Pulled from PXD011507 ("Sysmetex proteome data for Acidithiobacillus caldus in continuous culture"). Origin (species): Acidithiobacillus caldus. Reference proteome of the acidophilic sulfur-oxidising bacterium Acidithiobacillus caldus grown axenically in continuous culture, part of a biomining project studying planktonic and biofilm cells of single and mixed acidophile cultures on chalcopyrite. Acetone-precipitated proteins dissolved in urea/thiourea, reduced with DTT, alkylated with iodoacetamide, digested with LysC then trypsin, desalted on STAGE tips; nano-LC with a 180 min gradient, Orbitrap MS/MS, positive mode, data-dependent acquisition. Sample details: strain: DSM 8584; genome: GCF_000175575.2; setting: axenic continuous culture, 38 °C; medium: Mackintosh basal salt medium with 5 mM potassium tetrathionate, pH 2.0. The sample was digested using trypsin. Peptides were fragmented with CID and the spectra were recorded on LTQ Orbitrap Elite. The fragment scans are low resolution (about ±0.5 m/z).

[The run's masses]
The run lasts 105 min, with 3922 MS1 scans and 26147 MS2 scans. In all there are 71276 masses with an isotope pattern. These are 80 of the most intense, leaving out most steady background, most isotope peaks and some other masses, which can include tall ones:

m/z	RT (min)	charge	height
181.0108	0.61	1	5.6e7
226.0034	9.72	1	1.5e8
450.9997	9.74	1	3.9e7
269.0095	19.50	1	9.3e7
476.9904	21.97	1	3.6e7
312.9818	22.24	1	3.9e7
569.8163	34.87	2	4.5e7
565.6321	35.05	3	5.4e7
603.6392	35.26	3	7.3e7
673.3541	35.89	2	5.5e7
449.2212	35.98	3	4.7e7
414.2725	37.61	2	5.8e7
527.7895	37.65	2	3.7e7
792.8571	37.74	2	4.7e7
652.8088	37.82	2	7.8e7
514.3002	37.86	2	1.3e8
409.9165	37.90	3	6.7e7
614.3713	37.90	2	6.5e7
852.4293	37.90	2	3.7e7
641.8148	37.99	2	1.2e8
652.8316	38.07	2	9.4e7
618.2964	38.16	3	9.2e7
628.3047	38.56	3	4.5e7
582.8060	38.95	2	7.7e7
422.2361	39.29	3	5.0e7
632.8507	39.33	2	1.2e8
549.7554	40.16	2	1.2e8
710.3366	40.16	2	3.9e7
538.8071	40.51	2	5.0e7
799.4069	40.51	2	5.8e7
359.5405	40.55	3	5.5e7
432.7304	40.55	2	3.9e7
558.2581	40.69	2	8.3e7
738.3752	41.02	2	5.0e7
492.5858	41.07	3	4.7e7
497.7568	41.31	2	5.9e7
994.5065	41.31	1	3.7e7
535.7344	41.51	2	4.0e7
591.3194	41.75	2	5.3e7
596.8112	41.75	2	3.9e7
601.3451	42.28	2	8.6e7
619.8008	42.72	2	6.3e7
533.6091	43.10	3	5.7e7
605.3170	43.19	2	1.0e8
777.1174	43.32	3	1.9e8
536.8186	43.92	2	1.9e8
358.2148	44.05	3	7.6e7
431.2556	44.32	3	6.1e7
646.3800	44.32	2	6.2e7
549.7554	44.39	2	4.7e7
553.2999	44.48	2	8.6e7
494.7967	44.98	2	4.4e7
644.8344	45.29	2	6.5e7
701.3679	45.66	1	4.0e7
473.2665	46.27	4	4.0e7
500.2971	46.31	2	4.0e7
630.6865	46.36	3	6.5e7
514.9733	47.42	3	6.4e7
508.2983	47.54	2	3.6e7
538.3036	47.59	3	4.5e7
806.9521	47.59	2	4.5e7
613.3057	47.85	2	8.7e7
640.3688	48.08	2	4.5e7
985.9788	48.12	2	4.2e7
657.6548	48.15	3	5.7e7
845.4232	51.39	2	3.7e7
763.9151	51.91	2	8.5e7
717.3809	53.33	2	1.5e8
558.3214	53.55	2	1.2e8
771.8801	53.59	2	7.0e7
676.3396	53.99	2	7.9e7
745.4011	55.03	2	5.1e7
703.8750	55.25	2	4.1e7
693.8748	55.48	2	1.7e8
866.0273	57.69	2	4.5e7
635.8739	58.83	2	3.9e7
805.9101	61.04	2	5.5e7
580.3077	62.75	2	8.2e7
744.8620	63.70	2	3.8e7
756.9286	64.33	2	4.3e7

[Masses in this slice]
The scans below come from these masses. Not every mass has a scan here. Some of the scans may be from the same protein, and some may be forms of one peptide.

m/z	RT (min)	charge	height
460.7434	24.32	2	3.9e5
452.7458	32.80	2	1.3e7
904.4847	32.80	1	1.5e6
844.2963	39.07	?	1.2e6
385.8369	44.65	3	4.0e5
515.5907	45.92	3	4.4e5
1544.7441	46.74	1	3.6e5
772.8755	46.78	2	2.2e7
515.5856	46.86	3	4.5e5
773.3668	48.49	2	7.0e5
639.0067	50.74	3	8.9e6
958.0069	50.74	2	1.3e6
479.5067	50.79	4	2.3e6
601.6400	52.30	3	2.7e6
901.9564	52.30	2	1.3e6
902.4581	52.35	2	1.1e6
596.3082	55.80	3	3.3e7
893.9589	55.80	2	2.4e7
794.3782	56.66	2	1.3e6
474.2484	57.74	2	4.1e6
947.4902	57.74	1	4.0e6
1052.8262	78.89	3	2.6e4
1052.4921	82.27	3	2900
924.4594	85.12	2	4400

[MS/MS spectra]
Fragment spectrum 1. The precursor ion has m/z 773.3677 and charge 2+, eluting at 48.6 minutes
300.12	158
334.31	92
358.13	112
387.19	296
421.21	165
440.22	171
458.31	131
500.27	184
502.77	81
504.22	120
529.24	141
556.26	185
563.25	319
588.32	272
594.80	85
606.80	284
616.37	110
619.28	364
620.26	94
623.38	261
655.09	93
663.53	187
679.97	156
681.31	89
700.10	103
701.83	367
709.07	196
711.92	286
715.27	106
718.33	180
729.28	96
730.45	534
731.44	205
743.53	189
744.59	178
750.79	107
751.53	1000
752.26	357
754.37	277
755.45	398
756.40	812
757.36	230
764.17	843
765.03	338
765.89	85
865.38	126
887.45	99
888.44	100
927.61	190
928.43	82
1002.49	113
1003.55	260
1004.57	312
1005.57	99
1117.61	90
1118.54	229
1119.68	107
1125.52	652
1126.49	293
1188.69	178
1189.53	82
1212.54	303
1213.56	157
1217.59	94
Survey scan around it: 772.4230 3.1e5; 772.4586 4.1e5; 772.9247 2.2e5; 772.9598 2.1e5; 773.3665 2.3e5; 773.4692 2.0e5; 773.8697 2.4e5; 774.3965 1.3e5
What each peak is:
* 504.22 = y_4
* 619.28 = y_5 +N(+0.98)
* 718.33 = y_6 +V
* 865.38 = y_7 +F
* 1125.52 = y_9 +PY
* 563.25 = y_9++
* 1212.54 = y_10 +S
* 606.80 = y_10++
* 334.31 = b_3 +GYI
* 421.21 = b_4 +S
* 681.31 = b_6 +PY
* 927.61 = b_8 +FV
* 500.27 = b_5-H2O
* 764.17 = precursor-H2O++
* 620.26 = y_5 M+1
* 928.43 = b_8 M+1
* 1126.49 = y_9 M+1
* 1213.56 = y_10 M+1
Leading candidate: GYISPYFVN(+0.98)NQDK
Posterior probability: 80%
Competing matches: GYISPYFVNN(+0.98)QDK (prob. 10%); GYISPYFVNNQ(+0.98)DK (prob. 5%)
The peaks do not settle the modification site.
From: Chaperonin GroEL (groEL, A0A1E7YW66)

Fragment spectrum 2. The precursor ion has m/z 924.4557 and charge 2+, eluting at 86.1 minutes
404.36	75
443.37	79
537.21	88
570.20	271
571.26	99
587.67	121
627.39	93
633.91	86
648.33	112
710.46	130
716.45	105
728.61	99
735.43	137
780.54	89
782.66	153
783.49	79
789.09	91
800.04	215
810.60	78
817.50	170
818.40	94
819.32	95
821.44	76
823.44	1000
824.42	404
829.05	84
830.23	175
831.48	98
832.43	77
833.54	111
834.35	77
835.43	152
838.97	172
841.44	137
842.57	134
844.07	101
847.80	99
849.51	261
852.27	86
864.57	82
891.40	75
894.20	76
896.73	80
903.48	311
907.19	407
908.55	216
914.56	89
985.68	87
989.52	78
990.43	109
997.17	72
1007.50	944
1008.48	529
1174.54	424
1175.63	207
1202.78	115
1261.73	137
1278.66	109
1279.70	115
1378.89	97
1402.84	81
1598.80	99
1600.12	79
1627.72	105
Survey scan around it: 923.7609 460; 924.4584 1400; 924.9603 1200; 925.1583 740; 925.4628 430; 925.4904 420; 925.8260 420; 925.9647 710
What each peak is:
* 404.36 = y_4
* 648.33 = y_6 +DE
* 735.43 = y_7 +S
* 849.51 = y_8 +N
* 1007.50 = y_10 +SA
* 1278.66 = y_13 +GTI
* 789.09 = y_16++ +AQV
* 570.20 = b_5
* 627.39 = b_6 +G
* 841.44 = b_8 +TI
* 903.48 = y_9-NH3
* 989.52 = y_10-H2O
* 990.43 = y_10-NH3
* 710.46 = b_7-H2O
* 823.44 = b_8-H2O
* 1627.72 = b_16-NH3
* 443.37 = a_4
* 571.26 = b_5 M+1
* 824.42 = b_8-H2O M+1
* 1008.48 = y_10 M+1
Leading candidate: (+43.01)-EVAQVGTISANSDESIGK
Posterior probability: 85%
Competing matches: none
From: Chaperonin GroEL (groEL, A0A1E7YW66)

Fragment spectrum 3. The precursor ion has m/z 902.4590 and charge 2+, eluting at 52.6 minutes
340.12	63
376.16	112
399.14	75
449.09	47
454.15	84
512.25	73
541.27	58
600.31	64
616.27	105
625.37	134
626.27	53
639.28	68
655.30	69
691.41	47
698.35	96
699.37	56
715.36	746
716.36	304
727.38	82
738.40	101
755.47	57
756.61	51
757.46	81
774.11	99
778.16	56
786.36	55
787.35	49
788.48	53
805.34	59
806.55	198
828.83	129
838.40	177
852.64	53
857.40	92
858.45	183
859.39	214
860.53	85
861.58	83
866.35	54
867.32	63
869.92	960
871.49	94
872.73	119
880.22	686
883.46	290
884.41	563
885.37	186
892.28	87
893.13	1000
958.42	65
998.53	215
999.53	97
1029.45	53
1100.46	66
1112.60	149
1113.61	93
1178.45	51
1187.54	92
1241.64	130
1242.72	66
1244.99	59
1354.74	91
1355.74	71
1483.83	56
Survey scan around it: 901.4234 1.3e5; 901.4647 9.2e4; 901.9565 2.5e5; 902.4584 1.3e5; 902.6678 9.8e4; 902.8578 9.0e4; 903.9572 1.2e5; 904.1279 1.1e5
What each peak is:
* 399.14 = y_3 +HDK
* 512.25 = y_4 +L
* 625.37 = y_5 +L
* 738.40 = y_6 +I
* 998.53 = y_8 +PY
* 1112.60 = y_9 +N
* 1241.64 = y_10 +E
* 1354.74 = y_11 +L
* 1483.83 = y_12 +E
* 449.09 = b_4
* 691.41 = b_6 +LE
* 805.34 = b_7 +N
* 1178.45 = b_10 +PYI
* 883.46 = y_7-H2O
* 884.41 = b_8-H2O
* 828.83 = b_14++ or y_14++
* 893.13 = precursor-H2O++
* 626.27 = y_5 M+1
* 999.53 = y_8 M+1
* 1113.61 = y_9 M+1
* 1242.72 = y_10 M+1
* 1355.74 = y_11 M+1
Leading candidate: M(+15.99)TAELENPYILLHDK at M+1
Posterior probability: 99%
Competing matches: none
From: Chaperonin GroEL (groEL, A0A1E7YW66)

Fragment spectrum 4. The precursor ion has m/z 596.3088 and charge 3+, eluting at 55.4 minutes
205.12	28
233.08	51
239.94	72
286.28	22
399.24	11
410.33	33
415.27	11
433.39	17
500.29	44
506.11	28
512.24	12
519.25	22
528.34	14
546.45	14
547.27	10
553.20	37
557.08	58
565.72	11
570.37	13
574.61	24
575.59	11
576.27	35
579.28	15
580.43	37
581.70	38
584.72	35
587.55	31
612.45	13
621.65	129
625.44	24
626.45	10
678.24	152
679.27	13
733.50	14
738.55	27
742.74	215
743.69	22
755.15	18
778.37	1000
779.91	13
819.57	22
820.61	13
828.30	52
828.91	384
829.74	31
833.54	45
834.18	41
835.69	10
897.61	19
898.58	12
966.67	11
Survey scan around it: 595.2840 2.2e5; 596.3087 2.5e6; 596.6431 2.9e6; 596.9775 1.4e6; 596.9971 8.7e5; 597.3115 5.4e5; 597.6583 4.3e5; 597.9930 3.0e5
What each peak is:
* 625.44 = y_5
* 738.55 = y_6 +I
* 557.08 = y_9++ +NPY
* 621.65 = y_10++ +E
* 678.24 = y_11++ +L
* 742.74 = y_12++ +E
* 778.37 = y_13++ +A
* 828.91 = y_14++ +T
* 233.08 = b_2 +MT
* 819.57 = y_14-H2O++
* 286.28 = b_3-H2O
* 205.12 = a_2
* 626.45 = y_5 M+1
Leading candidate: MTAELENPYILLHDK
Posterior probability: 99%
Competing matches: none
From: Chaperonin GroEL (groEL, A0A1E7YW66)

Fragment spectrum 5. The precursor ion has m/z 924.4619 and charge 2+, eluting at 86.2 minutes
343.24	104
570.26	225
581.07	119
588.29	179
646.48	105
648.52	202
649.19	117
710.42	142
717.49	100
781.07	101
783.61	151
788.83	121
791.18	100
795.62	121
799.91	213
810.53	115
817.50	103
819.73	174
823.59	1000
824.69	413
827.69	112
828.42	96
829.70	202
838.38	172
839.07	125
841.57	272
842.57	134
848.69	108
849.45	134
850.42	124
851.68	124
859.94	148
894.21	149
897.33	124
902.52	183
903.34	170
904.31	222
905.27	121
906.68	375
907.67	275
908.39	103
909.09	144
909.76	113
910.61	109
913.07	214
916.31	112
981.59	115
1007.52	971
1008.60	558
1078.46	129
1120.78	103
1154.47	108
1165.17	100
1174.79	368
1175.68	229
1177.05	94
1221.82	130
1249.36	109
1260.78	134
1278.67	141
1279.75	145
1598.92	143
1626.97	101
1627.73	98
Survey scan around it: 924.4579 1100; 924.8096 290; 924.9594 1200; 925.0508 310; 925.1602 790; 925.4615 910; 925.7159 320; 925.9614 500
Same precursor as scan 2 and at about the same time. Shared peaks include that scan's b_5, b_8, y_6, y_8, y_10 and y_13.
What each peak is:
* 648.52 = y_6
* 849.45 = y_8 +NS
* 1007.52 = y_10 +SA
* 1120.78 = y_11 +I
* 1221.82 = y_12 +T
* 1278.67 = y_13 +G
* 343.24 = b_3 +(+43.01)-EVA
* 570.26 = b_5 +QV
* 841.57 = b_8 +GTI
* 717.49 = y_7-H2O
* 902.52 = y_9-H2O
* 1260.78 = y_13-H2O
* 710.42 = b_7-H2O
* 823.59 = b_8-H2O
* 981.59 = b_10-H2O
* 1626.97 = b_16-H2O
* 824.69 = b_8-H2O M+1
* 842.57 = b_8 M+1
* 1008.60 = y_10 M+1
Leading candidate: (+43.01)-EVAQVGTISANSDESIGK
Posterior probability: 85%
Competing matches: none
From: Chaperonin GroEL (groEL, A0A1E7YW66)

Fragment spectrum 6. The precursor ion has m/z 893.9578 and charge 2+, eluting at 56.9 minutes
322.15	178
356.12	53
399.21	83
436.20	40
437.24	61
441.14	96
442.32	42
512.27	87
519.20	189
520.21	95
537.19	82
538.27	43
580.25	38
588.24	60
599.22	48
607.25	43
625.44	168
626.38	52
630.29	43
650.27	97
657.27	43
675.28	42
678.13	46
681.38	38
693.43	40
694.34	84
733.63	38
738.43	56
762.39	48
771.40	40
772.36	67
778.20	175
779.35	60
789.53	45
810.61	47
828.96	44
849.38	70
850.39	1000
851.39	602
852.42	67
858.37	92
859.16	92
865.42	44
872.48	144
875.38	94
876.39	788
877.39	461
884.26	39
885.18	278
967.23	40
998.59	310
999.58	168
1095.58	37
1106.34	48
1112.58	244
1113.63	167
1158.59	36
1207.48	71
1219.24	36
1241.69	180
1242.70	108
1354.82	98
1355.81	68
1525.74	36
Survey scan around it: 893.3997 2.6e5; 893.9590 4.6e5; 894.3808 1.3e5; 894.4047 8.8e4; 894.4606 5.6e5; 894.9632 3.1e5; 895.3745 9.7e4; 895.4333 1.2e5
Same neutral mass as scan 4, at another charge, but 2 min later. Shared peaks include scan 4's y_5, y_6, y_11++ and y_13++.
What each peak is:
* 399.21 = y_3 +HDK
* 512.27 = y_4 +L
* 625.44 = y_5 +L
* 738.43 = y_6 +I
* 998.59 = y_8 +PY
* 1112.58 = y_9 +N
* 1241.69 = y_10 +E
* 1354.82 = y_11 +L
* 678.13 = y_11++
* 778.20 = y_13++ +AE
* 675.28 = b_6
* 1525.74 = b_13
* 1095.58 = y_9-NH3
* 657.27 = b_6-H2O
* 771.40 = b_7-H2O
* 772.36 = b_7-NH3
* 885.18 = precursor-H2O++
* 626.38 = y_5 M+1
* 999.58 = y_8 M+1
* 1113.63 = y_9 M+1
* 1242.70 = y_10 M+1
* 1355.81 = y_11 M+1
Leading candidate: MTAELENPYILLHDK
Posterior probability: 99%
Competing matches: none
From: Chaperonin GroEL (groEL, A0A1E7YW66)

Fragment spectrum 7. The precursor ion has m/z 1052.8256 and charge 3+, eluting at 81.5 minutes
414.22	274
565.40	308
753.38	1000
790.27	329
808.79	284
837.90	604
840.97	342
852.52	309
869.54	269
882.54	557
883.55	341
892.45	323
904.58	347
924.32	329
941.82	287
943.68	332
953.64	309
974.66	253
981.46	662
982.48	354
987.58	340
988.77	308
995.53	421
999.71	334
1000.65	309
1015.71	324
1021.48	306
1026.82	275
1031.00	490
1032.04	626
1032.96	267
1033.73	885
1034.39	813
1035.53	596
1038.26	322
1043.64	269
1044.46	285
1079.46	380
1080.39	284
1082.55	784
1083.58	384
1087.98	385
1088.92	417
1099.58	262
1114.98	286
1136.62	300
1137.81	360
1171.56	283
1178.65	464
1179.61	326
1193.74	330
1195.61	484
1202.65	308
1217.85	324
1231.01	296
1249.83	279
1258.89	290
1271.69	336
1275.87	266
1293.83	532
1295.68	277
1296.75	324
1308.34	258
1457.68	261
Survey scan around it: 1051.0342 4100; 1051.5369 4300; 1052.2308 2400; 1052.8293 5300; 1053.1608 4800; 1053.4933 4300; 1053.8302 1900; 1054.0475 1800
What each peak is:
* 565.40 = y_4
* 753.38 = y_6 +GM
* 882.54 = y_7 +E
* 981.46 = y_8 +V
* 1195.61 = y_10 +DV
* 840.97 = y_14++
* 1079.46 = y_19++
* 1193.74 = y_21++ +VE
* 869.54 = b_9
* 1271.69 = b_13
* 1087.98 = b_21++
* 1137.81 = b_22++ +V
* 1231.01 = b_24++ +EG
* 1457.68 = b_15-H2O
* 1099.58 = a_11
* 883.55 = y_7 M+1
* 982.48 = y_8 M+1
Leading candidate: VGNEGVITVEEGSGFENELDVVEGMQFDR at M+1
Posterior probability: 90%
Competing matches: none
From: Chaperonin GroEL (groEL, A0A1E7YW66)

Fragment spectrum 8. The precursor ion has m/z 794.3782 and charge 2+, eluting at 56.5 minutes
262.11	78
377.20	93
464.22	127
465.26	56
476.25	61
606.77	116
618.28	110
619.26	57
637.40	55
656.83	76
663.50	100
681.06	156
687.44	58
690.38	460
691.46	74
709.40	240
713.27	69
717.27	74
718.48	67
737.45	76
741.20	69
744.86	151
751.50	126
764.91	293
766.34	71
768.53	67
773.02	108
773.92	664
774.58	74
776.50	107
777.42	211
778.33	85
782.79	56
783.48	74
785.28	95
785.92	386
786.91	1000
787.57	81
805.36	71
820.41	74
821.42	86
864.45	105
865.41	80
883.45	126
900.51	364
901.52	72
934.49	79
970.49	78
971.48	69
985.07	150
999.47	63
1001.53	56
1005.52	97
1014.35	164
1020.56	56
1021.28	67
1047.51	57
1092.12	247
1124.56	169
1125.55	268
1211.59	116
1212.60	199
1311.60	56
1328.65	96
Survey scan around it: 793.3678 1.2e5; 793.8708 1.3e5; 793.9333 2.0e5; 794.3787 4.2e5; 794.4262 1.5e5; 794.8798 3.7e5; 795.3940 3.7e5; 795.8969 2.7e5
What each peak is:
* 262.11 = y_2 +DK
* 618.28 = y_5 +NNQ
* 717.27 = y_6 +V
* 864.45 = y_7 +F
* 1124.56 = y_9 +PY
* 1211.59 = y_10 +S
* 606.77 = y_10++
* 744.86 = y_12++ +YI
* 377.20 = b_3 +(+43.01)-GYI
* 464.22 = b_4 +S
* 970.49 = b_8
* 785.28 = precursor-H2O++
* 619.26 = y_5 M+1
Leading candidate: (+43.01)-GYISPYFVNNQDK
Posterior probability: 35%
Competing matches: none
From: Chaperonin GroEL (groEL, A0A1E7YW66), if the peptide is right

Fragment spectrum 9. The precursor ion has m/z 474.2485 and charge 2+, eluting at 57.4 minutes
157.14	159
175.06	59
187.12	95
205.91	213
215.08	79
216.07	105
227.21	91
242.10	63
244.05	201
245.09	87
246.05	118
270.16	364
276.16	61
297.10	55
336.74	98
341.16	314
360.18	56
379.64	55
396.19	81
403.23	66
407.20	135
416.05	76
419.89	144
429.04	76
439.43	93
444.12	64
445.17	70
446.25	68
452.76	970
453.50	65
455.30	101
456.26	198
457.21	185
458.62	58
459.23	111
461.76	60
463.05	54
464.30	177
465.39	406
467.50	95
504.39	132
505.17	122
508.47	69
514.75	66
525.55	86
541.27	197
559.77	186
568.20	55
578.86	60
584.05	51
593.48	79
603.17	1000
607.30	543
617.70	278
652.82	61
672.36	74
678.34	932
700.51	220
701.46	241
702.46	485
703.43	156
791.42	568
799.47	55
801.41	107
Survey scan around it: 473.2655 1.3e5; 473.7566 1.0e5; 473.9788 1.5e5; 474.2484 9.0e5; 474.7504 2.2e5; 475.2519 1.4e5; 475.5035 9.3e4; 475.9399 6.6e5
What each peak is:
* 276.16 = y_2 +EK
* 407.20 = y_3 +M
* 607.30 = y_5 +EA
* 678.34 = y_6 +A
* 791.42 = y_7 +I
* 396.19 = y_7++
* 157.14 = b_1 +(+43.01)-I
* 270.16 = b_2 +I
* 341.16 = b_3 +A
* 541.27 = b_5 +EA
* 672.36 = b_6 +M
* 801.41 = b_7 +E
* 242.10 = a_2
* 465.39 = precursor-H2O++
Leading candidate: (+43.01)-IIAEAMEK
Posterior probability: 85%
Competing matches: none
From: Chaperonin GroEL (groEL, A0A1E7YW66)

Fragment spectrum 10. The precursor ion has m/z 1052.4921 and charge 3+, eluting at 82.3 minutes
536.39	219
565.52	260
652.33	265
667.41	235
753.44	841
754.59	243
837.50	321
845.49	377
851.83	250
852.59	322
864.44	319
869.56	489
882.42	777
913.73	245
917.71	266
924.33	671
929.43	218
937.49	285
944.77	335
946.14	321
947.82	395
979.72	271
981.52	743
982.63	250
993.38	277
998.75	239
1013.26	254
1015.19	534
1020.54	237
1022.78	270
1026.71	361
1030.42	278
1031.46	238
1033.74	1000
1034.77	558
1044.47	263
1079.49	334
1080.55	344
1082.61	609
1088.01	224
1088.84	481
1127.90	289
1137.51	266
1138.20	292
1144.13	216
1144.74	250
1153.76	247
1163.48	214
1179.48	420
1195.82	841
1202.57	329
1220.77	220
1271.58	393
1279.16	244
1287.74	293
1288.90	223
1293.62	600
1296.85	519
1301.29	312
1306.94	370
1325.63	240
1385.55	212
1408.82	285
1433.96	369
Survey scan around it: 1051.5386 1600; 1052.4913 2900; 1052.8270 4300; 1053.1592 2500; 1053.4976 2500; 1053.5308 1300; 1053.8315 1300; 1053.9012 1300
What each peak is:
* 753.44 = y_6
* 882.42 = y_7 +E
* 981.52 = y_8 +V
* 1080.55 = y_9 +V
* 1015.19 = y_18++
* 1079.49 = y_19++ +E
* 1144.13 = y_20++ +E
* 869.56 = b_9
* 1271.58 = b_13
* 924.33 = b_18++
* 1088.01 = b_21++ +LDV
* 1137.51 = b_22++ +V
* 1433.96 = b_27++
* 754.59 = y_6 M+1
* 982.63 = y_8 M+1
Leading candidate: VGNEGVITVEEGSGFENELDVVEGMQFDR
Posterior probability: 90%
Competing matches: none
From: Chaperonin GroEL (groEL, A0A1E7YW66)

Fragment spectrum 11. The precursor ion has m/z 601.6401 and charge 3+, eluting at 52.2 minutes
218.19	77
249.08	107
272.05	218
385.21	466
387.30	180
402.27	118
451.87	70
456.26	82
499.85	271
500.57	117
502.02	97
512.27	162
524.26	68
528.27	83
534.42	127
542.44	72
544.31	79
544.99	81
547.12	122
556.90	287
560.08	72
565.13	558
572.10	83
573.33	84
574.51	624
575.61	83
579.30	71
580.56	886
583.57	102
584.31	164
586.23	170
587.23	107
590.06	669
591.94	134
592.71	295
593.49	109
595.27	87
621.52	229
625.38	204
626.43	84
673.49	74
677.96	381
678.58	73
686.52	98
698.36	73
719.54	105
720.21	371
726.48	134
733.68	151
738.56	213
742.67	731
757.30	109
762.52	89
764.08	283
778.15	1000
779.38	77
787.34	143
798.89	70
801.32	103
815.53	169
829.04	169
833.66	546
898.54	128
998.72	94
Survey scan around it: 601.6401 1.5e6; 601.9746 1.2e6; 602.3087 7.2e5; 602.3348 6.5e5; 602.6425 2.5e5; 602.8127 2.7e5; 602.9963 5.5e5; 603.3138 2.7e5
Relative to scan 4, the neutral mass is about 15.99 Da heavier. The peaks in common include scan 4's y_5, y_6, y_9++, y_10++, y_11++, y_12++ and y_13++. Shifted by that mass: that scan's b_2 to 249.08.
What each peak is:
* 512.27 = y_4
* 625.38 = y_5 +L
* 738.56 = y_6 +I
* 998.72 = y_8 +PY
* 499.85 = y_8++
* 556.90 = y_9++ +N
* 621.52 = y_10++ +E
* 677.96 = y_11++ +L
* 742.67 = y_12++ +E
* 778.15 = y_13++ +A
* 249.08 = b_2 +M(+15.99)T
* 590.06 = b_10++
* 544.31 = b_5-H2O
* 673.49 = b_6-H2O
* 524.26 = b_9-H2O++
* 762.52 = b_13-H2O++
* 626.43 = y_5 M+1
Leading candidate: M(+15.99)TAELENPYILLHDK
Posterior probability: 99%
Competing matches: none
From: Chaperonin GroEL (groEL, A0A1E7YW66)

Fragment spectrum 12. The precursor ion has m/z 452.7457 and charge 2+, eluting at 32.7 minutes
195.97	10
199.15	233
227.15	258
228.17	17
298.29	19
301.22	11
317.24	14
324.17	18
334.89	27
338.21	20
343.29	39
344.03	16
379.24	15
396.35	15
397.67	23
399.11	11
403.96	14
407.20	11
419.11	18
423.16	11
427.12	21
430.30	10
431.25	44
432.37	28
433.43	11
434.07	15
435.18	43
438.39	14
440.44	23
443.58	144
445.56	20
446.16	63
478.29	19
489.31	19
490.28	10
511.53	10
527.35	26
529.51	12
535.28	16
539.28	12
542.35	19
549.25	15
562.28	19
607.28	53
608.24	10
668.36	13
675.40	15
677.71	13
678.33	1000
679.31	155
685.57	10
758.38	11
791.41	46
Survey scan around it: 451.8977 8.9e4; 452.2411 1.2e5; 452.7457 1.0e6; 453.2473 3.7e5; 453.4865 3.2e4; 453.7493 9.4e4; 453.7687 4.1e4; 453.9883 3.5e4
Against scan 9, the neutral mass is about 43.01 Da lighter. Shared peaks include that scan's y_5, y_6 and y_7. Moved by the same mass: that scan's b_2 to 227.15.
What each peak is:
* 607.28 = y_5
* 678.33 = y_6 +A
* 791.41 = y_7 +I
* 227.15 = b_2 +II
* 427.12 = b_4 +AE
* 199.15 = a_2
* 443.58 = precursor-H2O++
* 608.24 = y_5 M+1
* 679.31 = y_6 M+1
Leading candidate: IIAEAMEK
Posterior probability: 99%
Competing matches: none
From: Chaperonin GroEL (groEL, A0A1E7YW66)

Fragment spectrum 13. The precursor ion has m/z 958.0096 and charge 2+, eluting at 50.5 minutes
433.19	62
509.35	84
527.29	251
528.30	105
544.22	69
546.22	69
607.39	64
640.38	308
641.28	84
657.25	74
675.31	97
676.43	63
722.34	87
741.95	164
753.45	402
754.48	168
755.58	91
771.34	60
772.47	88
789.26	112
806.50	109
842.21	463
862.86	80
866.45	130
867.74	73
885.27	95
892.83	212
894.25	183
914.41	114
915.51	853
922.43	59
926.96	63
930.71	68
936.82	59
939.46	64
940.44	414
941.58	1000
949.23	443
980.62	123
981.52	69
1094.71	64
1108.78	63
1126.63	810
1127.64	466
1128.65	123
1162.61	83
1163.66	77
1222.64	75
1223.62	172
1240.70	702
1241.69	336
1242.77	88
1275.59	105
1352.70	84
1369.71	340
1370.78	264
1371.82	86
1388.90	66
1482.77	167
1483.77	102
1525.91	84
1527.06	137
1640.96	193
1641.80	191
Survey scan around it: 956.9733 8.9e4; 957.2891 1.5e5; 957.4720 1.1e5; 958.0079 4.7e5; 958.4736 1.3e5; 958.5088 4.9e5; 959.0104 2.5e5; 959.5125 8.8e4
Compared with scan 4, the neutral mass is about 128.10 Da heavier. Shifted by that mass, divided by the ion's charge: that scan's y_5 to 753.45 (y_6 here), y_6 to 866.45 (y_7 here), y_11++ to 741.95 (y_12++ here), y_12++ to 806.50 (y_13++ here), y_13++ to 842.21 (y_14++ here).
What each peak is:
* 527.29 = y_4
* 640.38 = y_5 +L
* 753.45 = y_6 +L
* 866.45 = y_7 +I
* 1126.63 = y_9 +PY
* 1240.70 = y_10 +N
* 1369.71 = y_11 +E
* 1482.77 = y_12 +L
* 741.95 = y_12++
* 806.50 = y_13++ +E
* 842.21 = y_14++ +A
* 433.19 = b_4
* 546.22 = b_5 +L
* 675.31 = b_6 +E
* 789.26 = b_7 +N
* 1162.61 = b_10 +PYI
* 1275.59 = b_11 +L
* 509.35 = y_4-H2O
* 1108.78 = y_9-H2O
* 1222.64 = y_10-H2O
* 1223.62 = y_10-NH3
* 1352.70 = y_11-NH3
* 657.25 = b_6-H2O
* 771.34 = b_7-H2O
* 949.23 = precursor-H2O++
* 641.28 = y_5 M+1
* 754.48 = y_6 M+1
* 1127.64 = y_9 M+1
* 1241.69 = y_10 M+1
* 1370.78 = y_11 M+1
* 1483.77 = y_12 M+1
Leading candidate: MTAELENPYILLHDKK
Posterior probability: 99%
Competing matches: none
From: Chaperonin GroEL (groEL, A0A1E7YW66)

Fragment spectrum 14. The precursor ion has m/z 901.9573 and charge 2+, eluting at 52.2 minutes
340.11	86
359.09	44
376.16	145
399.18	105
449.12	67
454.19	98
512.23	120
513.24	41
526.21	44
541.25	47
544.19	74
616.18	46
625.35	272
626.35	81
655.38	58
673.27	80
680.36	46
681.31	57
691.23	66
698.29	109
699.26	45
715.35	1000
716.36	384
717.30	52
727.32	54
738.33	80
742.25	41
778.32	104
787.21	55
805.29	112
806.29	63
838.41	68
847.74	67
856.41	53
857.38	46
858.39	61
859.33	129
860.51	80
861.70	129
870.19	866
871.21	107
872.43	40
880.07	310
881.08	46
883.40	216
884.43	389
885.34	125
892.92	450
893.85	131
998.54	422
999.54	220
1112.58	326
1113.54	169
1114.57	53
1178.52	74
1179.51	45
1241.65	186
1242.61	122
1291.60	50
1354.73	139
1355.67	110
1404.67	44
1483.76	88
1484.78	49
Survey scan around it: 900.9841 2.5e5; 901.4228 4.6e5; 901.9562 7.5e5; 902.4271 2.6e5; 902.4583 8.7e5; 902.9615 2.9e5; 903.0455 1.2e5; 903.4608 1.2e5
Same neutral mass as scan 11, at another charge and at about the same time. Recurring here: that scan's y_4, y_5, y_6 and y_8.
What each peak is:
* 399.18 = y_3 +HDK
* 512.23 = y_4 +L
* 625.35 = y_5 +L
* 738.33 = y_6 +I
* 998.54 = y_8 +PY
* 1112.58 = y_9 +N
* 1241.65 = y_10 +E
* 1354.73 = y_11 +L
* 1483.76 = y_12 +E
* 449.12 = b_4
* 691.23 = b_6 +LE
* 805.29 = b_7 +N
* 1178.52 = b_10 +PYI
* 1291.60 = b_11 +L
* 1404.67 = b_12 +L
* 883.40 = y_7-H2O
* 544.19 = b_5-H2O
* 673.27 = b_6-H2O
* 787.21 = b_7-H2O
* 884.43 = b_8-H2O or y_7-NH3
* 892.92 = precursor-H2O++
* 513.24 = y_4 M+1
* 626.35 = y_5 M+1
* 806.29 = b_7 M+1
* 999.54 = y_8 M+1
* 1113.54 = y_9 M+1
* 1179.51 = b_10 M+1
* 1242.61 = y_10 M+1
* 1355.67 = y_11 M+1
* 1484.78 = y_12 M+1
Leading candidate: M(+15.99)TAELENPYILLHDK
Posterior probability: 99%
Competing matches: none
From: Chaperonin GroEL (groEL, A0A1E7YW66)

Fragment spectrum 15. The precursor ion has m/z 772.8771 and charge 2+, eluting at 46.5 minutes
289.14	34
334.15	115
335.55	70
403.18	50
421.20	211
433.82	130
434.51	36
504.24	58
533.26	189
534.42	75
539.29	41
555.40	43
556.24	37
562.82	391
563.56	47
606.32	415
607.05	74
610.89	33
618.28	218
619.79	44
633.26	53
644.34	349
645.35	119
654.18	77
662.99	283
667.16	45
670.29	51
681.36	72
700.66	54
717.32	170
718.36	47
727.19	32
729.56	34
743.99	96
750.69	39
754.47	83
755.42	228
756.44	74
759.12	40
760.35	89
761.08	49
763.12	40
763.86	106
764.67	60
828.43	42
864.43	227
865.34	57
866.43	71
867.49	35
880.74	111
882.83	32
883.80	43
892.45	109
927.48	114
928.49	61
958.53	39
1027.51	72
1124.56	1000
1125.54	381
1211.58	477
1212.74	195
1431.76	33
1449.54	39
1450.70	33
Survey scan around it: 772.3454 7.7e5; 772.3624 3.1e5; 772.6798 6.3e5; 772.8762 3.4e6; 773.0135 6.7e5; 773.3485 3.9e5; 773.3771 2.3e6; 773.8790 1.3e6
What each peak is:
* 504.24 = y_4
* 618.28 = y_5 +N
* 717.32 = y_6 +V
* 864.43 = y_7 +F
* 1027.51 = y_8 +Y
* 1124.56 = y_9 +P
* 562.82 = y_9++
* 1211.58 = y_10 +S
* 606.32 = y_10++
* 662.99 = y_11++ +I
* 334.15 = b_3 +GYI
* 421.20 = b_4 +S
* 681.36 = b_6 +PY
* 828.43 = b_7 +F
* 927.48 = b_8 +V
* 403.18 = b_4-H2O
* 763.86 = precursor-H2O++
* 718.36 = y_6 M+1
* 865.34 = y_7 M+1
* 928.49 = b_8 M+1
* 1125.54 = y_9 M+1
* 1212.74 = y_10 M+1
Leading candidate: GYISPYFVNNQDK
Posterior probability: 99%
Competing matches: none
From: Chaperonin GroEL (groEL, A0A1E7YW66)

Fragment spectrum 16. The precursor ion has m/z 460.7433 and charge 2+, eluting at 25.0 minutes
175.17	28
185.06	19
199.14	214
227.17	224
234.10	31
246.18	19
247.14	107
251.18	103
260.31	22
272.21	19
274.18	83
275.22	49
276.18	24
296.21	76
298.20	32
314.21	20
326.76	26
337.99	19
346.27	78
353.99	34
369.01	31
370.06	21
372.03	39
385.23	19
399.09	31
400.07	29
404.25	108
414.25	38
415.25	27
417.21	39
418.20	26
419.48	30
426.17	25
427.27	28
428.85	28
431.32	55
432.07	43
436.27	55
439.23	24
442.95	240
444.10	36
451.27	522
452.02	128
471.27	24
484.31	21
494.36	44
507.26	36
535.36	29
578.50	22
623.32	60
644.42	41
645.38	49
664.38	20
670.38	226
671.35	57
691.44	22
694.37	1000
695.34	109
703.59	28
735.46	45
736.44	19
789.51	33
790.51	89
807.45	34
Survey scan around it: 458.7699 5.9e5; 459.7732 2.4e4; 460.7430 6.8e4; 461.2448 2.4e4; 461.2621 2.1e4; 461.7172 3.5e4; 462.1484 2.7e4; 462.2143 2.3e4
Against scan 12, the neutral mass is about 16.00 Da heavier. The peaks in common include scan 12's b_2 and b_4. Moved by the same mass: scan 12's y_5 to 623.32, y_6 to 694.37, y_7 to 807.45.
What each peak is:
* 276.18 = y_2 +EK
* 494.36 = y_4 +AM(+15.99)
* 623.32 = y_5 +E
* 694.37 = y_6 +A
* 807.45 = y_7 +I
* 404.25 = y_7++
* 227.17 = b_2 +II
* 298.20 = b_3 +A
* 427.27 = b_4 +E
* 645.38 = b_6 +AM(+15.99)
* 789.51 = y_7-H2O
* 790.51 = y_7-NH3
* 199.14 = a_2
* 451.27 = precursor-H2O++
* 695.34 = y_6 M+1
Leading candidate: IIAEAM(+15.99)EK
Posterior probability: 98%
Competing matches: none
From: Chaperonin GroEL (groEL, A0A1E7YW66)

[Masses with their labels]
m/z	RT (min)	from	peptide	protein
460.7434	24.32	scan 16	IIAEAM(+15.99)EK	groEL
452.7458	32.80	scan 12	IIAEAMEK	groEL
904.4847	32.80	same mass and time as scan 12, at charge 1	IIAEAMEK	groEL
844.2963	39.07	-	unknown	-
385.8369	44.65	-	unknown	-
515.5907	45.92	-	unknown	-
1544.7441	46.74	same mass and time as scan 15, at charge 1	GYISPYFVNNQDK	groEL
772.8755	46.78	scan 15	GYISPYFVNNQDK	groEL
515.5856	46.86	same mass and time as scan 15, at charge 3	GYISPYFVNNQDK	groEL
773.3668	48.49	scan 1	GYISPYFVN(+0.98)NQDK (site uncertain)	groEL
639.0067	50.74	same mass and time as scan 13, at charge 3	MTAELENPYILLHDKK	groEL
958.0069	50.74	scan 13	MTAELENPYILLHDKK	groEL
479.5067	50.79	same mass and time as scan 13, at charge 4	MTAELENPYILLHDKK	groEL
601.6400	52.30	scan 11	M(+15.99)TAELENPYILLHDK	groEL
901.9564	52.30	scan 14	M(+15.99)TAELENPYILLHDK	groEL
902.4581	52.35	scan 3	M(+15.99)TAELENPYILLHDK at M+1	groEL
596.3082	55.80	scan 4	MTAELENPYILLHDK	groEL
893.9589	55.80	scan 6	MTAELENPYILLHDK	groEL
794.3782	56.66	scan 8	(+43.01)-GYISPYFVNNQDK (only a guess)	groEL, if the peptide is right
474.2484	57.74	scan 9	(+43.01)-IIAEAMEK	groEL
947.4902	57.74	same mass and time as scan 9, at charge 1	(+43.01)-IIAEAMEK	groEL
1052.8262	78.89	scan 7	VGNEGVITVEEGSGFENELDVVEGMQFDR at M+1	groEL
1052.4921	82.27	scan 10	VGNEGVITVEEGSGFENELDVVEGMQFDR	groEL
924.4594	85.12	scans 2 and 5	(+43.01)-EVAQVGTISANSDESIGK	groEL

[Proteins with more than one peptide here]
- Scans 1, 2, 3, 4, 5, 6, 7, 9, 10, 11, 12, 13, 14, 15 and 16: 6 peptides of Chaperonin GroEL (groEL, A0A1E7YW66). These scans cover residues 143-226 of its 549 residues. Scan 8 may belong here too.